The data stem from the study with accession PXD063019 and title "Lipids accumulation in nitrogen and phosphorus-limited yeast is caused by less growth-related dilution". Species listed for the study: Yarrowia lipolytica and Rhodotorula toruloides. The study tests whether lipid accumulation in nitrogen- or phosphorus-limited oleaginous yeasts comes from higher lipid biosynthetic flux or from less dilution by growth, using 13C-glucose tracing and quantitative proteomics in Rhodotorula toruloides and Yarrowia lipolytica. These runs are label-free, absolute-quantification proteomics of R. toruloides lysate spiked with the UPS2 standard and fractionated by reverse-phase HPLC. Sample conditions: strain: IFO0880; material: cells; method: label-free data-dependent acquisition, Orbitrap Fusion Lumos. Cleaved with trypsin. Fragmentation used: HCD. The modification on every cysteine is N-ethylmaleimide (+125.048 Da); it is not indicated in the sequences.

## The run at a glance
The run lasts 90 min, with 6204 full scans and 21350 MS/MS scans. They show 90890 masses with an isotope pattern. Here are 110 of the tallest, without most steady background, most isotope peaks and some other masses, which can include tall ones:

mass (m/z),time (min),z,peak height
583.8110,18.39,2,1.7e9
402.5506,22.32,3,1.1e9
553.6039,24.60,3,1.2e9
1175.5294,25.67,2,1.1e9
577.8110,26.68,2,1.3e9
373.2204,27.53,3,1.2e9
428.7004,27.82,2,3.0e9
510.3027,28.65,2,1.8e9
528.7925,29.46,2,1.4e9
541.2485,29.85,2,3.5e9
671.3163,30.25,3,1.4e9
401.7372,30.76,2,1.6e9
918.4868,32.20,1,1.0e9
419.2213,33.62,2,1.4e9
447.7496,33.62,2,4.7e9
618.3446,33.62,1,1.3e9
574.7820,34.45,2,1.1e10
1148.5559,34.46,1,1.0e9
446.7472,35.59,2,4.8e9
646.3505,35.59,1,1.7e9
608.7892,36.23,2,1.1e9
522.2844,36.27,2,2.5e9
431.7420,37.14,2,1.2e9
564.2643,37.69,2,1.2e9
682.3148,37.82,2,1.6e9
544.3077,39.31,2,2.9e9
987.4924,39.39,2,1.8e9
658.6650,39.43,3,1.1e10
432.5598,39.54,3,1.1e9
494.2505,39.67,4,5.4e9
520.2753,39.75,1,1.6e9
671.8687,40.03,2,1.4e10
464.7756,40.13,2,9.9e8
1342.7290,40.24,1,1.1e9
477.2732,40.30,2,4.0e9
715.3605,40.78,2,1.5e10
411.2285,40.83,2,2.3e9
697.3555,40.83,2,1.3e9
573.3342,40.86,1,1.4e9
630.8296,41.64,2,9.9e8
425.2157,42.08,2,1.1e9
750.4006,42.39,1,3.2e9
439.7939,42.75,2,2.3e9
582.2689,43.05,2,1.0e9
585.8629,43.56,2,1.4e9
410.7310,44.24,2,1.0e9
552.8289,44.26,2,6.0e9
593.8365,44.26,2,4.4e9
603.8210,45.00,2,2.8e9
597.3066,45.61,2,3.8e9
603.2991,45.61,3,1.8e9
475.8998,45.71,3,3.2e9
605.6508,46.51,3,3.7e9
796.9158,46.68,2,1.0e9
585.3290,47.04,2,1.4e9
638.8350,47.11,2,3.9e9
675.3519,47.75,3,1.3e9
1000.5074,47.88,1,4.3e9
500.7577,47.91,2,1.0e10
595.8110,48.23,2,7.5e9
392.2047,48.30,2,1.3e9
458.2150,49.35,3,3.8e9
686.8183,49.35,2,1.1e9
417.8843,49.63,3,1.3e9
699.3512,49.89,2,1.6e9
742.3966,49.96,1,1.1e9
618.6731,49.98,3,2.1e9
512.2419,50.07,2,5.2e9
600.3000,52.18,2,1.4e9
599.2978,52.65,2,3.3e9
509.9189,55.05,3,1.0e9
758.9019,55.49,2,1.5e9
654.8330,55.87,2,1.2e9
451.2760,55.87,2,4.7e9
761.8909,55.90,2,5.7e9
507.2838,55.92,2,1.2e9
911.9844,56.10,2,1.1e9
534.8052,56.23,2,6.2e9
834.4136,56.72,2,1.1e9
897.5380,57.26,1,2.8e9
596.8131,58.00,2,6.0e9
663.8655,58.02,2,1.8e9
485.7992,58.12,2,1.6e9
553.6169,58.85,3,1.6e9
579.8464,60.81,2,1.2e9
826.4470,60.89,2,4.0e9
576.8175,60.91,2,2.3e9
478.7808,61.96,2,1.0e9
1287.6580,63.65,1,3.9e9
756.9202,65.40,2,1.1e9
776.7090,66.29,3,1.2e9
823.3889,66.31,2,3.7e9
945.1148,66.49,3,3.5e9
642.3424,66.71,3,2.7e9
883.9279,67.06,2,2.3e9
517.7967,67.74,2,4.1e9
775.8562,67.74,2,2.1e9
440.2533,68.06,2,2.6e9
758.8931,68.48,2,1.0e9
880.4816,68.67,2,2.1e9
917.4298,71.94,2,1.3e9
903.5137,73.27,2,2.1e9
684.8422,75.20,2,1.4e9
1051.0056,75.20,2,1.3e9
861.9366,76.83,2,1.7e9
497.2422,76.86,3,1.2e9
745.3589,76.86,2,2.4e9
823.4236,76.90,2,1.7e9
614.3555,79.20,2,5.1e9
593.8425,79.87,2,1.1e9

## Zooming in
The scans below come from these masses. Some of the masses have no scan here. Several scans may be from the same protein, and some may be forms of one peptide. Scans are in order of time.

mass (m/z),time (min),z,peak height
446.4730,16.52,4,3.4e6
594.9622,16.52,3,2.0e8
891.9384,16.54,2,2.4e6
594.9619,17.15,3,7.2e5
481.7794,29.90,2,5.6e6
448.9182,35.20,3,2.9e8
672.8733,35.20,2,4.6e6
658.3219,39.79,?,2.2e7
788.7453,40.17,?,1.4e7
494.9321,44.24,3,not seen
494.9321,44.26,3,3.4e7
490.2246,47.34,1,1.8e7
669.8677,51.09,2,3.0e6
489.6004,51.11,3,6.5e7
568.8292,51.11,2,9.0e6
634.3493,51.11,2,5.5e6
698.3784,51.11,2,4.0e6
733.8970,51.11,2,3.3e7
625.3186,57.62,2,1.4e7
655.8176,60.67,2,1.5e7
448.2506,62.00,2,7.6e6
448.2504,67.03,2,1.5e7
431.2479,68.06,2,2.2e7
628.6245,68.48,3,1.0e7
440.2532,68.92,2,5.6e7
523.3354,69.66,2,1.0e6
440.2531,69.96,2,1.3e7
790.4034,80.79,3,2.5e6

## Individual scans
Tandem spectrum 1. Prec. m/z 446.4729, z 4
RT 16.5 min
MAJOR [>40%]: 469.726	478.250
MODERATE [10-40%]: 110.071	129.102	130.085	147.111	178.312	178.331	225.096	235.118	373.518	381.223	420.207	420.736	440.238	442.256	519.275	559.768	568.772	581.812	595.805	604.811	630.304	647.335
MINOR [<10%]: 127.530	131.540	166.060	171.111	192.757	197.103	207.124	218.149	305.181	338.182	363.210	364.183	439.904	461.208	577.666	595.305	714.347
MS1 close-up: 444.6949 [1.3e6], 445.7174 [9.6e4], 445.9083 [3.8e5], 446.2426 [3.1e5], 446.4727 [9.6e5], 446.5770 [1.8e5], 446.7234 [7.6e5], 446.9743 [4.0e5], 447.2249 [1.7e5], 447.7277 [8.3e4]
Assignment: SHLENSRNPTQVDSAK (prob. 0.99)
Fragment assignments: 147.111 is y1, 218.149 is y2, 305.181 is y3, 420.207 is y4, 519.275 is y5, 647.335 is y6, 225.096 is b2, 338.182 is b3, 469.726 is b8(2+), 568.772 is b10(2+), 129.102 is y1-18, 130.085 is y1-17, 630.304 is y6-17, 714.347 is y13-18(2+), 461.208 is b8-17(2+), 559.768 is b10-18(2+), 197.103 is a2, 110.071 is immonium H

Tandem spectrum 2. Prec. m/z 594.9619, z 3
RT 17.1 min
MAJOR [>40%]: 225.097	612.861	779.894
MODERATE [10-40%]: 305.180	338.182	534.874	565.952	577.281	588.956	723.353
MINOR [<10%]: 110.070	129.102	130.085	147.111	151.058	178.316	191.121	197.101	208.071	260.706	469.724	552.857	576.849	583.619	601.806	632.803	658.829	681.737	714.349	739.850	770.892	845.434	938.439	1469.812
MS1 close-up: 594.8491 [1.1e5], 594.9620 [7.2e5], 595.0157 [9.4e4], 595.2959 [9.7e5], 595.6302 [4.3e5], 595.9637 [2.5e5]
Same neutral mass as scan 1, at another charge. Shared peaks include scan 1's b2, b3, b8(2+), y1 and y3.
Assignment: SHLENSRNPTQVDSAK (prob. 0.99)
Fragment assignments: 147.111 is y1, 305.180 is y3, 845.434 is y8, 601.806 is y11(2+), 658.829 is y12(2+), 723.353 is y13(2+), 779.894 is y14(2+), 565.952 is y15(3+), 225.097 is b2, 338.182 is b3, 938.439 is b8, 469.724 is b8(2+), 632.803 is b11(2+), 739.850 is b13(2+), 129.102 is y1-18, 130.085 is y1-17, 714.349 is y13-18(2+), 770.892 is y14-18(2+), 197.101 is a2, 588.956 is precursor-18(3+), 110.070 is immonium H

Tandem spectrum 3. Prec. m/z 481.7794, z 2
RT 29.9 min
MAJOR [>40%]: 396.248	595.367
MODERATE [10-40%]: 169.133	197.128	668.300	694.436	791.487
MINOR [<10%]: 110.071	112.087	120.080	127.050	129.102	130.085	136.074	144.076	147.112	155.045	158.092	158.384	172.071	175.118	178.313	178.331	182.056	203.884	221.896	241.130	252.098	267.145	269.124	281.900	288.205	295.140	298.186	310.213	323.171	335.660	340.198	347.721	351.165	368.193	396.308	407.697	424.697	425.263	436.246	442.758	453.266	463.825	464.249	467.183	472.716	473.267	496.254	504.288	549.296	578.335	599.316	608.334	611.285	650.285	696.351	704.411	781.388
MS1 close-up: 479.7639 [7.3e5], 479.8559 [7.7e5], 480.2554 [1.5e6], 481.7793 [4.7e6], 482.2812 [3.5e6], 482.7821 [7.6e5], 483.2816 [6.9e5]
Assignment: GNPVIGHIR (prob. 0.99)
Fragment assignments: 175.118 is y1, 288.205 is y2, 425.263 is y3, 595.367 is y5, 298.186 is y5(2+), 694.436 is y6, 347.721 is y6(2+), 791.487 is y7, 396.248 is y7(2+), 453.266 is y8(2+), 172.071 is b2, 269.124 is b3, 368.193 is b4, 158.092 is y1-17, 578.335 is y5-17, 155.045 is b2-17, 252.098 is b3-17, 351.165 is b4-17, 464.249 is b5-17, 144.076 is a2, 241.130 is a3, 340.198 is a4, 473.267 is precursor-17(2+), 169.133 is internal PV-28, 197.128 is internal PV, 310.213 is internal PVI, 110.071 is immonium H, 112.087 is immonium R-17

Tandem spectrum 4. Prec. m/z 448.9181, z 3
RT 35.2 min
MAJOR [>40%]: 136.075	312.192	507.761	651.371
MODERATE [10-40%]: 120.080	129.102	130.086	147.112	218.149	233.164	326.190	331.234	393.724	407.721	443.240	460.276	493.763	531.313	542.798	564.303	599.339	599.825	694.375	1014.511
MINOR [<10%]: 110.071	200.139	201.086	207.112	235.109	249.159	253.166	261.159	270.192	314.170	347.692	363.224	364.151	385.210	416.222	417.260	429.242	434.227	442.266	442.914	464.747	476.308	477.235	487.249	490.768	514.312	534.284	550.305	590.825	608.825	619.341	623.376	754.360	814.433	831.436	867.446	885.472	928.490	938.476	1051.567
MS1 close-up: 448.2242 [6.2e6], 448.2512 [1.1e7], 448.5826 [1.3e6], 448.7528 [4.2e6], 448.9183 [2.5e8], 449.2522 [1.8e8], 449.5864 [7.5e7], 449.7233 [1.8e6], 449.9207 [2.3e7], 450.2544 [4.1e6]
Assignment: FLRPHYAELAK (prob. 0.99)
Fragment assignments: 147.112 is y1, 218.149 is y2, 331.234 is y3, 460.276 is y4, 531.313 is y5, 694.375 is y6, 347.692 is y6(2+), 831.436 is y7, 416.222 is y7(2+), 928.490 is y8, 464.747 is y8(2+), 542.798 is y9(2+), 599.339 is y10(2+), 261.159 is b2, 417.260 is b3, 514.312 is b4, 651.371 is b5, 326.190 is b5(2+), 814.433 is b6, 407.721 is b6(2+), 885.472 is b7, 443.240 is b7(2+), 1014.511 is b8, 507.761 is b8(2+), 564.303 is b9(2+), 599.825 is b10(2+), 129.102 is y1-18, 130.086 is y1-17, 200.139 is y2-18, 442.266 is y4-18, 534.284 is y9-17(2+), 233.164 is a2, 623.376 is a5, 442.914 is precursor-18(3+), 201.086 is internal AE, 207.112 is internal YA-28, 235.109 is internal YA, 270.192 is internal LR, 314.170 is internal AEL, 364.151 is internal YAE, 385.210 is internal AELA, 477.235 is internal YAEL, 110.071 is immonium H, 120.080 is immonium F, 136.075 is immonium Y

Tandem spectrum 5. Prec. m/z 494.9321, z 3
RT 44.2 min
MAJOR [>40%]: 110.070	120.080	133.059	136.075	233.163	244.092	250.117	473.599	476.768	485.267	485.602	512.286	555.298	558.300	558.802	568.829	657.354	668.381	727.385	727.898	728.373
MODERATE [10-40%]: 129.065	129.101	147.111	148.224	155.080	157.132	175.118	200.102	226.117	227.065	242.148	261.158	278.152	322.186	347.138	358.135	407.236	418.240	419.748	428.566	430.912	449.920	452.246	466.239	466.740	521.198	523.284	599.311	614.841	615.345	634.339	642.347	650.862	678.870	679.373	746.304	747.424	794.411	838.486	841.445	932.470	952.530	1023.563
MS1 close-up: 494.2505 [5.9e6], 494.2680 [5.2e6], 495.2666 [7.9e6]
Assignment: AGAM[+15.9949]LANGLIHSGVR (prob. 0.99)
Fragment assignments: 175.118 is y1, 418.240 is y4, 555.298 is y5, 278.152 is y5(2+), 668.381 is y6, 838.486 is y8, 419.748 is y8(2+), 952.530 is y9, 476.768 is y9(2+), 1023.563 is y10, 512.286 is y10(2+), 568.829 is y11(2+), 642.347 is y12(2+), 428.566 is y12(3+), 452.246 is y13(3+), 129.065 is b2, 200.102 is b3, 347.138 is b4, 473.599 is precursor-64(3+), 110.070 is immonium H
Probable co-eluting peptide: DQNYPGAIAIHHPNVAEK/4 at m/z 494.25, with 147.111 is y1, 244.092 is b2, 358.135 is b3, 521.198 is b4, 657.354 is y6, 746.304 is b7, 794.411 is y7

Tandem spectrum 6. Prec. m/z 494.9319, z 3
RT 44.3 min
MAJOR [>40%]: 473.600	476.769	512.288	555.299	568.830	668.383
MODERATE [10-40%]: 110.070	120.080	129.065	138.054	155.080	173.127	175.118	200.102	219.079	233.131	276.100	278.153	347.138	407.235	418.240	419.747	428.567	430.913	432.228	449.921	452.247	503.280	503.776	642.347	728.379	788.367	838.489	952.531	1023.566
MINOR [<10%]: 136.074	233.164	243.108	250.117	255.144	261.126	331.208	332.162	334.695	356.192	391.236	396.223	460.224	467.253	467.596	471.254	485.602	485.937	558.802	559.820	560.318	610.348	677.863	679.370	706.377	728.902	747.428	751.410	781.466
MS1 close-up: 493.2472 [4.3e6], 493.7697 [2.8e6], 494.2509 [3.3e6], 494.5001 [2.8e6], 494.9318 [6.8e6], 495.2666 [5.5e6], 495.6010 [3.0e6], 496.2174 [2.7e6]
The same precursor as scan 5 and at about the same time. Shared peaks include that scan's y9, y9(2+), y10, y10(2+), y11(2+), y12(2+), y12(3+) and y13(3+).
Assignment: AGAM[+15.9949]LANGLIHSGVR (prob. 0.99)
Fragment assignments: 175.118 is y1, 331.208 is y3, 418.240 is y4, 555.299 is y5, 278.153 is y5(2+), 668.383 is y6, 334.695 is y6(2+), 781.466 is y7, 391.236 is y7(2+), 838.489 is y8, 419.747 is y8(2+), 952.531 is y9, 476.769 is y9(2+), 1023.566 is y10, 512.288 is y10(2+), 568.830 is y11(2+), 642.347 is y12(2+), 428.567 is y12(3+), 677.863 is y13(2+), 452.247 is y13(3+), 706.377 is y14(2+), 471.254 is y14(3+), 129.065 is b2, 200.102 is b3, 347.138 is b4, 460.224 is b5, 503.280 is y10-18(2+), 503.776 is y10-17(2+), 559.820 is y11-18(2+), 560.318 is y11-17(2+), 610.348 is y12-64(2+), 396.223 is b5-64, 751.410 is b9-64, 432.228 is a5, 473.600 is precursor-64(3+), 219.079 is internal AM[+15.9949], 233.131 is internal M[+15.9949]L-28, 243.108 is internal ANG, 261.126 is internal M[+15.9949]L, 276.100 is internal GAM[+15.9949], 332.162 is internal AM[+15.9949]L, 356.192 is internal LANG, 110.070 is immonium H

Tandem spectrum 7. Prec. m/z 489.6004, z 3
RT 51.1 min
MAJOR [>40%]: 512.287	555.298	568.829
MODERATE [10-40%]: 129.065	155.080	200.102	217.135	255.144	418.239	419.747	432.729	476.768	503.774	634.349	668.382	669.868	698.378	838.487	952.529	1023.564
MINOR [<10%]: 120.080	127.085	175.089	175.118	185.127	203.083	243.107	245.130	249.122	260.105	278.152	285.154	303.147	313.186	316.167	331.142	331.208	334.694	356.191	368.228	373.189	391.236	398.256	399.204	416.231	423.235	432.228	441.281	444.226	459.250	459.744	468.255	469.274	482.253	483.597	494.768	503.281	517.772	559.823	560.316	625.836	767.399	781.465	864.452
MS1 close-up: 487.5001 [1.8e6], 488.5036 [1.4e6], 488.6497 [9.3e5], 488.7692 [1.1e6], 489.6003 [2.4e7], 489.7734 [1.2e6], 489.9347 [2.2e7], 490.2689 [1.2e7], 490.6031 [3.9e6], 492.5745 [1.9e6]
Compared with scan 6, the neutral mass is about 15.99 Da lighter. The peaks in common include that scan's y7(2+), y8, y8(2+), y9, y9(2+), y10, y10(2+) and y11(2+). Shifted by that mass, divided by the ion's charge: that scan's b4 to 331.142, b5 to 444.226, y12(2+) to 634.349, y12(3+) to 423.235, y13(2+) to 669.868.
Assignment: AGAMLANGLIHSGVR (prob. 0.99)
Fragment assignments: 175.118 is y1, 331.208 is y3, 418.239 is y4, 555.298 is y5, 278.152 is y5(2+), 668.382 is y6, 334.694 is y6(2+), 781.465 is y7, 391.236 is y7(2+), 838.487 is y8, 419.747 is y8(2+), 952.529 is y9, 476.768 is y9(2+), 1023.564 is y10, 512.287 is y10(2+), 568.829 is y11(2+), 634.349 is y12(2+), 423.235 is y12(3+), 669.868 is y13(2+), 698.378 is y14(2+), 129.065 is b2, 200.102 is b3, 331.142 is b4, 444.226 is b5, 468.255 is y9-17(2+), 503.281 is y10-18(2+), 503.774 is y10-17(2+), 559.823 is y11-18(2+), 560.316 is y11-17(2+), 625.836 is y12-17(2+), 303.147 is a4, 416.231 is a5, 483.597 is precursor-18(3+), 175.089 is internal AM-28, 185.127 is internal LA, 203.083 is internal AM, 217.135 is internal ML-28, 243.107 is internal ANG, 245.130 is internal ML, 260.105 is internal GAM, 285.154 is internal NGL, 316.167 is internal AML, 356.191 is internal LANG, 373.189 is internal GAML

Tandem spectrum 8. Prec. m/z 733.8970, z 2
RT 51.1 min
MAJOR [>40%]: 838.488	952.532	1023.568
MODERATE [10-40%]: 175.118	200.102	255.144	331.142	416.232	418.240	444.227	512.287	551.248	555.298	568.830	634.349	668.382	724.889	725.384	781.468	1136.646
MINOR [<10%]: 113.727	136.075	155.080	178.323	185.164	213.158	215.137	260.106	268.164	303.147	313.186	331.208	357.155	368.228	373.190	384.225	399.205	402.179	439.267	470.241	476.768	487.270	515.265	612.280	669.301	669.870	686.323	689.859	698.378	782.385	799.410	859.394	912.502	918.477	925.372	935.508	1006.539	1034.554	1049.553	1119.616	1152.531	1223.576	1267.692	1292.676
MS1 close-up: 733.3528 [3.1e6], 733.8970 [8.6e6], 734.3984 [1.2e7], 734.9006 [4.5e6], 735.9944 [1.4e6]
The same neutral mass as scan 7, at another charge and at about the same time. The peaks in common include scan 7's y9, y9(2+), y10, y10(2+), y11(2+), y12(2+), y13(2+) and y14(2+).
Assignment: AGAMLANGLIHSGVR (prob. 0.99)
Fragment assignments: 175.118 is y1, 331.208 is y3, 418.240 is y4, 555.298 is y5, 668.382 is y6, 781.468 is y7, 838.488 is y8, 952.532 is y9, 476.768 is y9(2+), 1023.568 is y10, 512.287 is y10(2+), 1136.646 is y11, 568.830 is y11(2+), 1267.692 is y12, 634.349 is y12(2+), 669.870 is y13(2+), 698.378 is y14(2+), 200.102 is b3, 331.142 is b4, 444.227 is b5, 515.265 is b6, 686.323 is b8, 799.410 is b9, 912.502 is b10, 1049.553 is b11, 1292.676 is b14, 935.508 is y9-17, 1006.539 is y10-17, 1119.616 is y11-17, 689.859 is y14-17(2+), 612.280 is b7-17, 669.301 is b8-17, 782.385 is b9-17, 303.147 is a4, 416.232 is a5, 487.270 is a6, 724.889 is precursor-18(2+), 725.384 is precursor-17(2+), 260.106 is internal GAM, 373.190 is internal GAML

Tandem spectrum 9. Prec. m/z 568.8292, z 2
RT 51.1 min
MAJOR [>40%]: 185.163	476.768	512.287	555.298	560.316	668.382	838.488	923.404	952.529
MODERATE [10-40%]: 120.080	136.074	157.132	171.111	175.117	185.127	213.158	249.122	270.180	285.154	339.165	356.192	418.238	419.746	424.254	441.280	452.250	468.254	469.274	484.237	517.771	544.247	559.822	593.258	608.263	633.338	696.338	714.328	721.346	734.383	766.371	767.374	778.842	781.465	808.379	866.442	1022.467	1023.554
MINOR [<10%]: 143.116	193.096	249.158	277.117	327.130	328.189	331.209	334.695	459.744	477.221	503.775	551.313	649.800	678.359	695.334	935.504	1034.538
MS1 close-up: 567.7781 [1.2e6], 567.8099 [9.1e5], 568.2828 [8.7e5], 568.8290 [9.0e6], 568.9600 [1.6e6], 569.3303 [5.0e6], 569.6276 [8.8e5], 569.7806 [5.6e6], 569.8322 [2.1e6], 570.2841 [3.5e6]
Relative to scan 7, this peptide measures about 330.14 Da lighter. The two peak together, so the shorter may have broken off the longer in the ion source. Recurring here: that scan's y6, y6(2+), y7, y8, y8(2+), y9, y9(2+) and y10(2+).
Assignment: LANGLIHSGVR (prob. 0.99)
Fragment assignments: 175.117 is y1, 331.209 is y3, 418.238 is y4, 555.298 is y5, 668.382 is y6, 334.695 is y6(2+), 781.465 is y7, 838.488 is y8, 419.746 is y8(2+), 952.529 is y9, 476.768 is y9(2+), 512.287 is y10(2+), 185.127 is b2, 356.192 is b4, 469.274 is b5, 935.504 is y9-17, 468.254 is y9-17(2+), 503.775 is y10-17(2+), 339.165 is b4-17, 452.250 is b5-17, 157.132 is a2, 441.280 is a5, 559.822 is precursor-18(2+), 560.316 is precursor-17(2+), 143.116 is internal GL-28, 171.111 is internal GL, 285.154 is internal NGL

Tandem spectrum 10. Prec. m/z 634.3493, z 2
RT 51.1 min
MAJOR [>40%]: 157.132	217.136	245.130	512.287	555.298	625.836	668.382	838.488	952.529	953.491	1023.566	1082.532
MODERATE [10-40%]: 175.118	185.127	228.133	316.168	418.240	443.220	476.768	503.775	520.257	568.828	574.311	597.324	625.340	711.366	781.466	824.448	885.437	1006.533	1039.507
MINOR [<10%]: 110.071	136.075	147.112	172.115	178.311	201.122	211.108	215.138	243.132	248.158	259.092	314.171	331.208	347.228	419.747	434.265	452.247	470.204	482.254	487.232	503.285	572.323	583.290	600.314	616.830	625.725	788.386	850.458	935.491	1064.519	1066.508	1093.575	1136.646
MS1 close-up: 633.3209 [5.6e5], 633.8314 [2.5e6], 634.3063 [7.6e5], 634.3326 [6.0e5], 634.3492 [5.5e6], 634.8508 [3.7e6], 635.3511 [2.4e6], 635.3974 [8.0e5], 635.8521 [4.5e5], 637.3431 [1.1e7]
Against scan 9, this peptide measures about 131.04 Da heavier. The two peak together, so the shorter may have broken off the longer in the ion source. The peaks in common include that scan's y5, y6, y7, y8, y8(2+), y9, y9(2+) and y10(2+). Moved by the same mass: scan 9's b2 to 316.168 (b3 here), b4 to 487.232 (b5 here), b5 to 600.314 (b6 here).
Assignment: MLANGLIHSGVR (prob. 0.99)
Fragment assignments: 175.118 is y1, 331.208 is y3, 418.240 is y4, 555.298 is y5, 668.382 is y6, 781.466 is y7, 838.488 is y8, 419.747 is y8(2+), 952.529 is y9, 476.768 is y9(2+), 1023.566 is y10, 512.287 is y10(2+), 1136.646 is y11, 568.828 is y11(2+), 245.130 is b2, 316.168 is b3, 487.232 is b5, 600.314 is b6, 850.458 is b8, 1093.575 is b11, 1006.533 is y10-17, 503.285 is y10-18(2+), 503.775 is y10-17(2+), 470.204 is b5-17, 583.290 is b6-17, 217.136 is a2, 572.323 is a6, 625.340 is precursor-18(2+), 625.836 is precursor-17(2+), 157.132 is internal LA-28, 185.127 is internal LA, 110.071 is immonium H

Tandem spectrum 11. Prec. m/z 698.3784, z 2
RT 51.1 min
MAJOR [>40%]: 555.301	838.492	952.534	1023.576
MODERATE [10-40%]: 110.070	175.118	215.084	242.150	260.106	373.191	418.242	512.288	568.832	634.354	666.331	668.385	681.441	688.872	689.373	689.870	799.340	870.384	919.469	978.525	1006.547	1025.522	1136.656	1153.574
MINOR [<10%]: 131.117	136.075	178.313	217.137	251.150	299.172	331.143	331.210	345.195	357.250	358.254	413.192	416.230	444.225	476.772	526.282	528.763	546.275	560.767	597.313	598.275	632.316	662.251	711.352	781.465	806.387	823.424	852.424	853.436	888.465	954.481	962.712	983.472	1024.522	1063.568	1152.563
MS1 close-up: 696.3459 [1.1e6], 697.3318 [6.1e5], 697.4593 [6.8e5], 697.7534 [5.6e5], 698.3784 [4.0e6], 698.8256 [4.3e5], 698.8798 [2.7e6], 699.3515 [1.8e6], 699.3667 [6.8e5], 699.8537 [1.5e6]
Relative to scan 7, this peptide measures about 71.04 Da lighter. The two peak together, so the shorter may have broken off the longer in the ion source. The peaks in common include scan 7's y7, y8, y9, y9(2+), y10, y10(2+), y11(2+) and y12(2+). Shifted by that mass: that scan's b4 to 260.106 (b3 here), b5 to 373.191 (b4 here).
Assignment: GAMLANGLIHSGVR (prob. 0.99)
Fragment assignments: 175.118 is y1, 331.210 is y3, 418.242 is y4, 555.301 is y5, 668.385 is y6, 781.465 is y7, 838.492 is y8, 952.534 is y9, 476.772 is y9(2+), 1023.576 is y10, 512.288 is y10(2+), 1136.656 is y11, 568.832 is y11(2+), 634.354 is y12(2+), 260.106 is b3, 373.191 is b4, 444.225 is b5, 978.525 is b10, 1006.547 is y10-17, 711.352 is b8-17, 345.195 is a4, 416.230 is a5, 689.373 is precursor-18(2+), 689.870 is precursor-17(2+), 251.150 is internal IH, 299.172 is internal LAN, 110.070 is immonium H

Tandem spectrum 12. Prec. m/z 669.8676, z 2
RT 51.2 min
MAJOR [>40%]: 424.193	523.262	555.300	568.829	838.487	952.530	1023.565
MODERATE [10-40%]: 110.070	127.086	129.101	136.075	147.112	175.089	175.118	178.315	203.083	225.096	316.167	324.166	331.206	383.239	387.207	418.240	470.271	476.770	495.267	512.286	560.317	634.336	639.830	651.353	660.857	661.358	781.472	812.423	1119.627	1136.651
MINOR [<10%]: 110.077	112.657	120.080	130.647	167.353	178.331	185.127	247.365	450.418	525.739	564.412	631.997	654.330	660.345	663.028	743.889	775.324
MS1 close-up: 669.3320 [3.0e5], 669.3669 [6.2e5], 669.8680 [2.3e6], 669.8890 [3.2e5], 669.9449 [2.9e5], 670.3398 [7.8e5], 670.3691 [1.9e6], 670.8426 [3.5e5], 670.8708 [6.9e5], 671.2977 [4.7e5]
Compared with scan 11, this peptide measures about 57.02 Da lighter. The two peak together, so the shorter may have broken off the longer in the ion source. Shared peaks include scan 11's y7, y8, y9, y9(2+), y10, y10(2+), y11 and y11(2+). Moved by the same mass: that scan's b3 to 203.083 (b2 here), b4 to 316.167 (b3 here), b5 to 387.207 (b4 here).
Assignment: AMLANGLIHSGVR (prob. 0.99)
Fragment assignments: 175.118 is y1, 331.206 is y3, 418.240 is y4, 555.300 is y5, 781.472 is y7, 838.487 is y8, 952.530 is y9, 476.770 is y9(2+), 1023.565 is y10, 512.286 is y10(2+), 1136.651 is y11, 568.829 is y11(2+), 203.083 is b2, 316.167 is b3, 387.207 is b4, 651.353 is y6-17, 1119.627 is y11-17, 560.317 is y11-17(2+), 654.330 is b7-17, 175.089 is a2, 660.857 is precursor-18(2+), 661.358 is precursor-17(2+), 185.127 is internal LA, 225.096 is internal HS, 110.070 is immonium H

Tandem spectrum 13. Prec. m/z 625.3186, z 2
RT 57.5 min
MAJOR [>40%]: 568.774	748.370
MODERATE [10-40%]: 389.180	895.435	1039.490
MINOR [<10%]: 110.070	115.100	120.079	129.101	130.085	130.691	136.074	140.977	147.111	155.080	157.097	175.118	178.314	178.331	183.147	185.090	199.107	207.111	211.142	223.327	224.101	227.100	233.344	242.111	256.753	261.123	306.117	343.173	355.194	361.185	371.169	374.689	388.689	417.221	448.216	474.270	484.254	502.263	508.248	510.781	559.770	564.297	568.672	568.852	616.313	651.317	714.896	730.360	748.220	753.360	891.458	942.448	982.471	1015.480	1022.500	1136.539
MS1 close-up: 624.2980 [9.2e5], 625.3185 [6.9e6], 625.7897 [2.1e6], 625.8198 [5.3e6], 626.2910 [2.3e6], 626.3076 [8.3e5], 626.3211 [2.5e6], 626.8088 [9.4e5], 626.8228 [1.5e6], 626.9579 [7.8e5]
Assignment: IPGSFPSFGGGAR (prob. 0.99)
Fragment assignments: 175.118 is y1, 417.221 is y5, 651.317 is y7, 748.370 is y8, 374.689 is y8(2+), 895.435 is y9, 448.216 is y9(2+), 982.471 is y10, 1039.490 is y11, 1136.539 is y12, 568.774 is y12(2+), 211.142 is b2, 355.194 is b4, 502.263 is b5, 343.173 is y4-17, 730.360 is y8-18, 559.770 is y12-18(2+), 484.254 is b5-18, 183.147 is a2, 474.270 is a5, 616.313 is precursor-18(2+), 155.080 is internal PG, 157.097 is internal PS-28, 185.090 is internal PS, 224.101 is internal PGS-18, 242.111 is internal PGS, 389.180 is internal PGSF, 120.079 is immonium F

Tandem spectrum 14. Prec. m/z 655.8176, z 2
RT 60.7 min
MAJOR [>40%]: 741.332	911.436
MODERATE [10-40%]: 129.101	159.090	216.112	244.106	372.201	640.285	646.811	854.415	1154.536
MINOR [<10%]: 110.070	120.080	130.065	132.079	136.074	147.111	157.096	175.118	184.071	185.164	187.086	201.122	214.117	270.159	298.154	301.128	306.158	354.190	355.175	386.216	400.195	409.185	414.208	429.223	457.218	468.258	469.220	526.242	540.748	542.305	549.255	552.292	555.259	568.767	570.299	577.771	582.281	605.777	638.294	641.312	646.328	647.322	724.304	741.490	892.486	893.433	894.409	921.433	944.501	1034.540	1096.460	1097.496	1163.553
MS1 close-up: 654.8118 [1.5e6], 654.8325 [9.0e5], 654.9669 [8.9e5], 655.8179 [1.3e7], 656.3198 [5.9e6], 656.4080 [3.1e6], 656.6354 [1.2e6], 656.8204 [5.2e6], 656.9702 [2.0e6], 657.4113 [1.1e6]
Assignment: GVGWGITNGYMR (prob. 0.99)
Fragment assignments: 175.118 is y1, 306.158 is y2, 469.220 is y3, 526.242 is y4, 640.285 is y5, 741.332 is y6, 854.415 is y7, 911.436 is y8, 549.255 is y9(2+), 1154.536 is y10, 577.771 is y10(2+), 157.096 is b2, 214.117 is b3, 400.195 is b4, 457.218 is b5, 570.299 is b6, 724.304 is y6-17, 893.433 is y8-18, 894.409 is y8-17, 540.748 is y9-17(2+), 568.767 is y10-18(2+), 552.292 is b6-18, 129.101 is a2, 372.201 is a4, 429.223 is a5, 542.305 is a6, 646.811 is precursor-18(2+), 216.112 is internal GW-28, 244.106 is internal GW, 301.128 is internal GWG, 136.074 is immonium Y, 159.090 is immonium W

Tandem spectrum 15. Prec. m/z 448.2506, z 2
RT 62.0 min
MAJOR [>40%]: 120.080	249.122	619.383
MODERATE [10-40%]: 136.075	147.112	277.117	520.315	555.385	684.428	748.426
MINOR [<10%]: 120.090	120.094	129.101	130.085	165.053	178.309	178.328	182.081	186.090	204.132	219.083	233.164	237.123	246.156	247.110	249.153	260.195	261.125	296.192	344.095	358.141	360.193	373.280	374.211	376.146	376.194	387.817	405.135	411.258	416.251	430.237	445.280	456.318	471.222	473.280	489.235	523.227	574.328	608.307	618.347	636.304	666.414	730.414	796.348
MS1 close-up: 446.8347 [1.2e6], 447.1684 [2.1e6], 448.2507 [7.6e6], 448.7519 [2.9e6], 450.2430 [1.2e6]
Assignment: FEVM[+15.9949]LLK (prob. 0.99)
Fragment assignments: 147.112 is y1, 260.195 is y2, 373.280 is y3, 520.315 is y4, 619.383 is y5, 748.426 is y6, 277.117 is b2, 636.304 is b5, 129.101 is y1-18, 130.085 is y1-17, 456.318 is y4-64, 555.385 is y5-64, 684.428 is y6-64, 730.414 is y6-18, 249.122 is a2, 608.307 is a5, 416.251 is precursor-64(2+), 247.110 is internal VM[+15.9949], 261.125 is internal M[+15.9949]L, 360.193 is internal VM[+15.9949]L, 374.211 is internal M[+15.9949]LL, 473.280 is internal VM[+15.9949]LL, 489.235 is internal EVM[+15.9949]L, 120.080 is immonium F

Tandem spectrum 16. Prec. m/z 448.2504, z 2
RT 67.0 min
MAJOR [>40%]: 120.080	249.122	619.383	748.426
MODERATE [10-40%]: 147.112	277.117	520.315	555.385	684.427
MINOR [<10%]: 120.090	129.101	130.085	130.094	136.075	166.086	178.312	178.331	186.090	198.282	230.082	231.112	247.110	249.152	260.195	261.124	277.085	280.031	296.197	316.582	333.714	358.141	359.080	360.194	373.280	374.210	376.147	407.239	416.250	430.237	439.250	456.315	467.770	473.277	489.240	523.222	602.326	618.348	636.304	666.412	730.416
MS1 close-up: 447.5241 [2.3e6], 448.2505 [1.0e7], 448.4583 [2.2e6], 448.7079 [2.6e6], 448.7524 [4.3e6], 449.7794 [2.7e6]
Same precursor as scan 15, but 5 min later. The peaks in common include scan 15's b2, b5, y1, y2, y3, y4, y5 and y6.
Assignment: FEVM[+15.9949]LLK (prob. 0.99)
Fragment assignments: 147.112 is y1, 260.195 is y2, 373.280 is y3, 520.315 is y4, 619.383 is y5, 748.426 is y6, 277.117 is b2, 523.222 is b4, 636.304 is b5, 129.101 is y1-18, 130.085 is y1-17, 456.315 is y4-64, 555.385 is y5-64, 684.427 is y6-64, 730.416 is y6-18, 249.122 is a2, 416.250 is precursor-64(2+), 439.250 is precursor-18(2+), 247.110 is internal VM[+15.9949], 261.124 is internal M[+15.9949]L, 360.194 is internal VM[+15.9949]L, 374.210 is internal M[+15.9949]LL, 473.277 is internal VM[+15.9949]LL, 489.240 is internal EVM[+15.9949]L, 120.080 is immonium F

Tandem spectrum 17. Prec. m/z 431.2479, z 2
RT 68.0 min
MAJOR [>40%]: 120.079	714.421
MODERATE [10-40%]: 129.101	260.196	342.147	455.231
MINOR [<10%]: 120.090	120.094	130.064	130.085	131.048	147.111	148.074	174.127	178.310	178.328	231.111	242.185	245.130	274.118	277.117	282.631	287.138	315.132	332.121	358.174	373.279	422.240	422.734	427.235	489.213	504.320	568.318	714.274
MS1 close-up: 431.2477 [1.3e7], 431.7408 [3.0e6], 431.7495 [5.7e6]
Compared with scan 16, this peptide measures about 34.00 Da lighter. Recurring here: scan 16's y1, y2 and y3. Moved by the same mass: that scan's b4 to 489.213, y6 to 714.421.
Assignment: FE[-18.0106]VMLLK (prob. 0.65)
Fragment assignments: 147.111 is y1, 260.196 is y2, 373.279 is y3, 504.320 is y4, 714.421 is y6, 358.174 is b3, 489.213 is b4, 129.101 is y1-18, 130.085 is y1-17, 242.185 is y2-18, 231.111 is a2, 422.240 is precursor-18(2+), 422.734 is precursor-17(2+), 245.130 is internal ML, 342.147 is internal E[-18.0106]VM, 455.231 is internal E[-18.0106]VML, 120.079 is immonium F

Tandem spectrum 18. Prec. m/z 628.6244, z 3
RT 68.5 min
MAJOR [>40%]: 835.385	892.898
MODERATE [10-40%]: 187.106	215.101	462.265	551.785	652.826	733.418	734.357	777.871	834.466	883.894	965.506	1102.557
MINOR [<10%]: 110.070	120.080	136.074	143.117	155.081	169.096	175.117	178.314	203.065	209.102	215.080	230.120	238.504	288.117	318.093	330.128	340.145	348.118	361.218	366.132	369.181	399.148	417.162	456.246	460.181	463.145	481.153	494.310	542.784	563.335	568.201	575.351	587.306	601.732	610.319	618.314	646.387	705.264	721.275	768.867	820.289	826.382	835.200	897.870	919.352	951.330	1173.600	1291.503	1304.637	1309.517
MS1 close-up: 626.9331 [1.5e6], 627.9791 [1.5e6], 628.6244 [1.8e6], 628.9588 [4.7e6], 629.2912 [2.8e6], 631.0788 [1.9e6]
Assignment: VDDSYMAHMTSALTSVR (prob. 0.99)
Fragment assignments: 175.117 is y1, 361.218 is y3, 462.265 is y4, 575.351 is y5, 646.387 is y6, 733.418 is y7, 834.466 is y8, 965.506 is y9, 1102.557 is y10, 551.785 is y10(2+), 1173.600 is y11, 587.306 is y11(2+), 1304.637 is y12, 652.826 is y12(2+), 734.357 is y13(2+), 777.871 is y14(2+), 835.385 is y15(2+), 892.898 is y16(2+), 215.101 is b2, 330.128 is b3, 417.162 is b4, 919.352 is b8, 460.181 is b8(2+), 1309.517 is b12, 542.784 is y10-18(2+), 768.867 is y14-18(2+), 826.382 is y15-18(2+), 883.894 is y16-18(2+), 399.148 is b4-18, 1291.503 is b12-18, 187.106 is a2, 203.065 is internal DS, 209.102 is internal AH, 318.093 is internal DDS, 340.145 is internal MAH, 481.153 is internal DDSY, 110.070 is immonium H, 136.074 is immonium Y

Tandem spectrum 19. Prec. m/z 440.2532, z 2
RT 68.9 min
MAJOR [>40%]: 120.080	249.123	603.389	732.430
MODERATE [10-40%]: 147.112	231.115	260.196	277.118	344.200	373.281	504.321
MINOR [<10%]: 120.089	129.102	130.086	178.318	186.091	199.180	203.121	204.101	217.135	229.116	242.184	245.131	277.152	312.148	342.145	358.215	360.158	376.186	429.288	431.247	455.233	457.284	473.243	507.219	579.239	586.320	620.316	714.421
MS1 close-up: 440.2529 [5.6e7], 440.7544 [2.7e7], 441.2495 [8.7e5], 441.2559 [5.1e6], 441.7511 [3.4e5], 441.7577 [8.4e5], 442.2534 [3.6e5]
Compared with scan 16, this peptide measures about 15.99 Da lighter. Recurring here: that scan's b2, y1, y2 and y3. Shifted by that mass: scan 16's b5 to 620.316, y4 to 504.321, y5 to 603.389, y6 to 732.430.
Assignment: FEVMLLK (prob. 0.99)
Fragment assignments: 147.112 is y1, 260.196 is y2, 373.281 is y3, 504.321 is y4, 603.389 is y5, 732.430 is y6, 277.118 is b2, 376.186 is b3, 620.316 is b5, 129.102 is y1-18, 130.086 is y1-17, 242.184 is y2-18, 714.421 is y6-18, 249.123 is a2, 431.247 is precursor-18(2+), 203.121 is internal VM-28, 217.135 is internal ML-28, 229.116 is internal EV, 231.115 is internal VM, 245.131 is internal ML, 342.145 is internal EVM-18, 344.200 is internal VML, 358.215 is internal MLL, 360.158 is internal EVM, 457.284 is internal VMLL, 473.243 is internal EVML, 120.080 is immonium F

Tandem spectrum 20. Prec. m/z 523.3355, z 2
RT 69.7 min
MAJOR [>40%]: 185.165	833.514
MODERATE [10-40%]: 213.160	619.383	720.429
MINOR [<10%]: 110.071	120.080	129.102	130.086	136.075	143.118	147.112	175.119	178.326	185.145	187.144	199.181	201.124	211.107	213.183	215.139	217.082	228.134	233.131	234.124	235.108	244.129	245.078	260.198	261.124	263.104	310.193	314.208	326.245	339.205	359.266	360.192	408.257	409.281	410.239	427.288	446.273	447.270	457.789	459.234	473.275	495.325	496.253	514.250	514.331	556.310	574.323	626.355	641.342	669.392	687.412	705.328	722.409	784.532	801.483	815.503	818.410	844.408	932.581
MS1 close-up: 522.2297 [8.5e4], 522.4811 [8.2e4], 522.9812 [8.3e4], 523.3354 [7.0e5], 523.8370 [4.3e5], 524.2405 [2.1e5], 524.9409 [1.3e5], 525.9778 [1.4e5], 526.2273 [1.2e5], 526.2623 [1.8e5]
Assignment: LVLTPYVLK (prob. 0.99)
Fragment assignments: 147.112 is y1, 260.198 is y2, 359.266 is y3, 619.383 is y5, 310.193 is y5(2+), 720.429 is y6, 833.514 is y7, 932.581 is y8, 213.160 is b2, 326.245 is b3, 427.288 is b4, 687.412 is b6, 129.102 is y1-18, 130.086 is y1-17, 815.503 is y7-18, 408.257 is y7-18(2+), 457.789 is y8-18(2+), 409.281 is b4-18, 669.392 is b6-18, 185.165 is a2, 514.331 is precursor-18(2+), 187.144 is internal LT-28, 215.139 is internal LT, 233.131 is internal PY-28, 261.124 is internal PY, 314.208 is internal VLT, 360.192 is internal PYV, 473.275 is internal PYVL, 136.075 is immonium Y

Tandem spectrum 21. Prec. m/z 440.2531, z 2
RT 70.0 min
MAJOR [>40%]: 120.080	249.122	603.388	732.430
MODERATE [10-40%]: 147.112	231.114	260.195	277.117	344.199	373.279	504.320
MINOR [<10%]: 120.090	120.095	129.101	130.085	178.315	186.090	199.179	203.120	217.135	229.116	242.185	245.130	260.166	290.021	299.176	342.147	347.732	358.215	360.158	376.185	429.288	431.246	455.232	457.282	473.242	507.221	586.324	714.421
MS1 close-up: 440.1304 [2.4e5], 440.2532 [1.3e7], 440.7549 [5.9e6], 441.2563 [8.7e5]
Same precursor as scan 19. Recurring here: that scan's b2, b3, y1, y2, y3, y4, y5 and y6.
Assignment: FEVMLLK (prob. 0.99)
Fragment assignments: 147.112 is y1, 260.195 is y2, 373.279 is y3, 504.320 is y4, 603.388 is y5, 732.430 is y6, 277.117 is b2, 376.185 is b3, 507.221 is b4, 129.101 is y1-18, 130.085 is y1-17, 242.185 is y2-18, 714.421 is y6-18, 249.122 is a2, 431.246 is precursor-18(2+), 203.120 is internal VM-28, 217.135 is internal ML-28, 229.116 is internal EV, 231.114 is internal VM, 245.130 is internal ML, 342.147 is internal EVM-18, 344.199 is internal VML, 358.215 is internal MLL, 360.158 is internal EVM, 457.282 is internal VMLL, 473.242 is internal EVML, 120.080 is immonium F

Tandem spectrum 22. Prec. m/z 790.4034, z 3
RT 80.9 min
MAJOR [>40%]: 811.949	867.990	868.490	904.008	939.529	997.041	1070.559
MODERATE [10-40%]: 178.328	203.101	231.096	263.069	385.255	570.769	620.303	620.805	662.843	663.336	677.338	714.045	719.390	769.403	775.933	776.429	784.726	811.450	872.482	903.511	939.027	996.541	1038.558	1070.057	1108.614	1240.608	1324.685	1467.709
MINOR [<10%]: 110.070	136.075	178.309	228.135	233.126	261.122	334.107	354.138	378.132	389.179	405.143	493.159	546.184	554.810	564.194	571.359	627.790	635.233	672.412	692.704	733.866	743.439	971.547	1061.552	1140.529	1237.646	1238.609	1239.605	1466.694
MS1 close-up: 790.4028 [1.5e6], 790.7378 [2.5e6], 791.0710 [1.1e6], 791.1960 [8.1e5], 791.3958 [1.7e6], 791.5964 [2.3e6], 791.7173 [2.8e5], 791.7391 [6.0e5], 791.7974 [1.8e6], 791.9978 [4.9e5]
Assignment: TEM[+15.9949]DAALALLSEHVEATSVPLR (prob. 0.99)
Fragment assignments: 385.255 is y3, 571.359 is y5, 672.412 is y6, 743.439 is y7, 872.482 is y8, 971.547 is y9, 1108.614 is y10, 554.810 is y10(2+), 1237.646 is y11, 1324.685 is y12, 662.843 is y12(2+), 719.390 is y13(2+), 775.933 is y14(2+), 811.450 is y15(2+), 867.990 is y16(2+), 903.511 is y17(2+), 939.027 is y18(2+), 996.541 is y19(2+), 1070.057 is y20(2+), 231.096 is b2, 378.132 is b3, 493.159 is b4, 564.194 is b5, 635.233 is b6, 1061.552 is y20-17(2+), 546.184 is b5-18, 203.101 is a2, 784.726 is precursor-17(3+), 334.107 is internal M[+15.9949]DA, 354.138 is internal SEH, 405.143 is internal M[+15.9949]DAA, 110.070 is immonium H, 776.429 is y14(2+) M+1, 811.949 is y15(2+) M+1, 868.490 is y16(2+) M+1

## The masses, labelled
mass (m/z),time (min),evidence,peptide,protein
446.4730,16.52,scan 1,SHLENSRNPTQVDSAK,26S proteasome regulatory subunit RPN1 (A0A0K3CM27)
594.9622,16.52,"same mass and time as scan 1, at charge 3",SHLENSRNPTQVDSAK,26S proteasome regulatory subunit RPN1 (A0A0K3CM27)
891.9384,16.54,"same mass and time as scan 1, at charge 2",SHLENSRNPTQVDSAK,26S proteasome regulatory subunit RPN1 (A0A0K3CM27)
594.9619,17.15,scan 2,SHLENSRNPTQVDSAK,26S proteasome regulatory subunit RPN1 (A0A0K3CM27)
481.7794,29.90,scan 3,GNPVIGHIR,Restriction endonuclease type II-like protein (A0A0K3C8T5)
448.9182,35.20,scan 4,FLRPHYAELAK,26S proteasome regulatory subunit RPN1 (A0A0K3CM27)
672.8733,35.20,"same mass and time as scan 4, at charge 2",FLRPHYAELAK,26S proteasome regulatory subunit RPN1 (A0A0K3CM27)
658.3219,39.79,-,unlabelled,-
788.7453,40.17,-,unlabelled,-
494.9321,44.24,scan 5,AGAM[+15.9949]LANGLIHSGVR,26S proteasome regulatory subunit RPN1 (A0A0K3CM27)
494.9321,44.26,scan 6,AGAM[+15.9949]LANGLIHSGVR,26S proteasome regulatory subunit RPN1 (A0A0K3CM27)
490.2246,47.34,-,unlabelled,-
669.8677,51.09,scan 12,AMLANGLIHSGVR,26S proteasome regulatory subunit RPN1 (A0A0K3CM27)
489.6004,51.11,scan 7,AGAMLANGLIHSGVR,26S proteasome regulatory subunit RPN1 (A0A0K3CM27)
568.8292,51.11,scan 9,LANGLIHSGVR,26S proteasome regulatory subunit RPN1 (A0A0K3CM27)
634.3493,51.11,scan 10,MLANGLIHSGVR,26S proteasome regulatory subunit RPN1 (A0A0K3CM27)
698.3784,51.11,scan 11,GAMLANGLIHSGVR,26S proteasome regulatory subunit RPN1 (A0A0K3CM27)
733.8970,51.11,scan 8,AGAMLANGLIHSGVR,26S proteasome regulatory subunit RPN1 (A0A0K3CM27)
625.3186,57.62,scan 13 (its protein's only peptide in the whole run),IPGSFPSFGGGAR,RHTO0S04e00496g1_1 (A0A061APJ6) (rests on one peptide)
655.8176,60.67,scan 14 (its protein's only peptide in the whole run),GVGWGITNGYMR,Short chain dehydrogenase/reductase family (A0A0K3CM47) (rests on one peptide)
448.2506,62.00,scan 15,FEVM[+15.9949]LLK,RHTO0S05e01002g1_1 (A0A061AZX1)
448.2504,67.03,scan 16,FEVM[+15.9949]LLK,RHTO0S05e01002g1_1 (A0A061AZX1)
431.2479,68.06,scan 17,FE[-18.0106]VMLLK (uncertain),"RHTO0S05e01002g1_1 (A0A061AZX1), if the peptide is right"
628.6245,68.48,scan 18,VDDSYMAHMTSALTSVR,Restriction endonuclease type II-like protein (A0A0K3C8T5)
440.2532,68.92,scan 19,FEVMLLK,RHTO0S05e01002g1_1 (A0A061AZX1)
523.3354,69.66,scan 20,LVLTPYVLK,RHTO0S05e01002g1_1 (A0A061AZX1)
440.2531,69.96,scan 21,FEVMLLK,RHTO0S05e01002g1_1 (A0A061AZX1)
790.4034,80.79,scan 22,TEM[+15.9949]DAALALLSEHVEATSVPLR,26S proteasome regulatory subunit RPN1 (A0A0K3CM27)

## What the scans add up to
- Scans 1, 2, 4, 5, 6, 7, 8, 9, 10, 11, 12 and 22: 8 peptides of 26S proteasome regulatory subunit RPN1 (FGENESH: predicted gene_10.198, A0A0K3CM27). These scans cover residues 98-108, 393-408 and 483-519 of its 940 residues.
- Scans 3 and 18: 2 peptides of Restriction endonuclease type II-like protein (FGENESH: predicted gene_2.82, A0A0K3C8T5). These scans cover residues 119-127 and 237-253 of its 332 residues.
- Scans 15, 16, 19, 20 and 21: 2 peptides of RHTO0S05e01002g1_1 (AAT19DRAFT_15054, A0A061AZX1). These scans cover residues 58-66 and 114-120 of its 138 residues. Scan 17 may belong here too.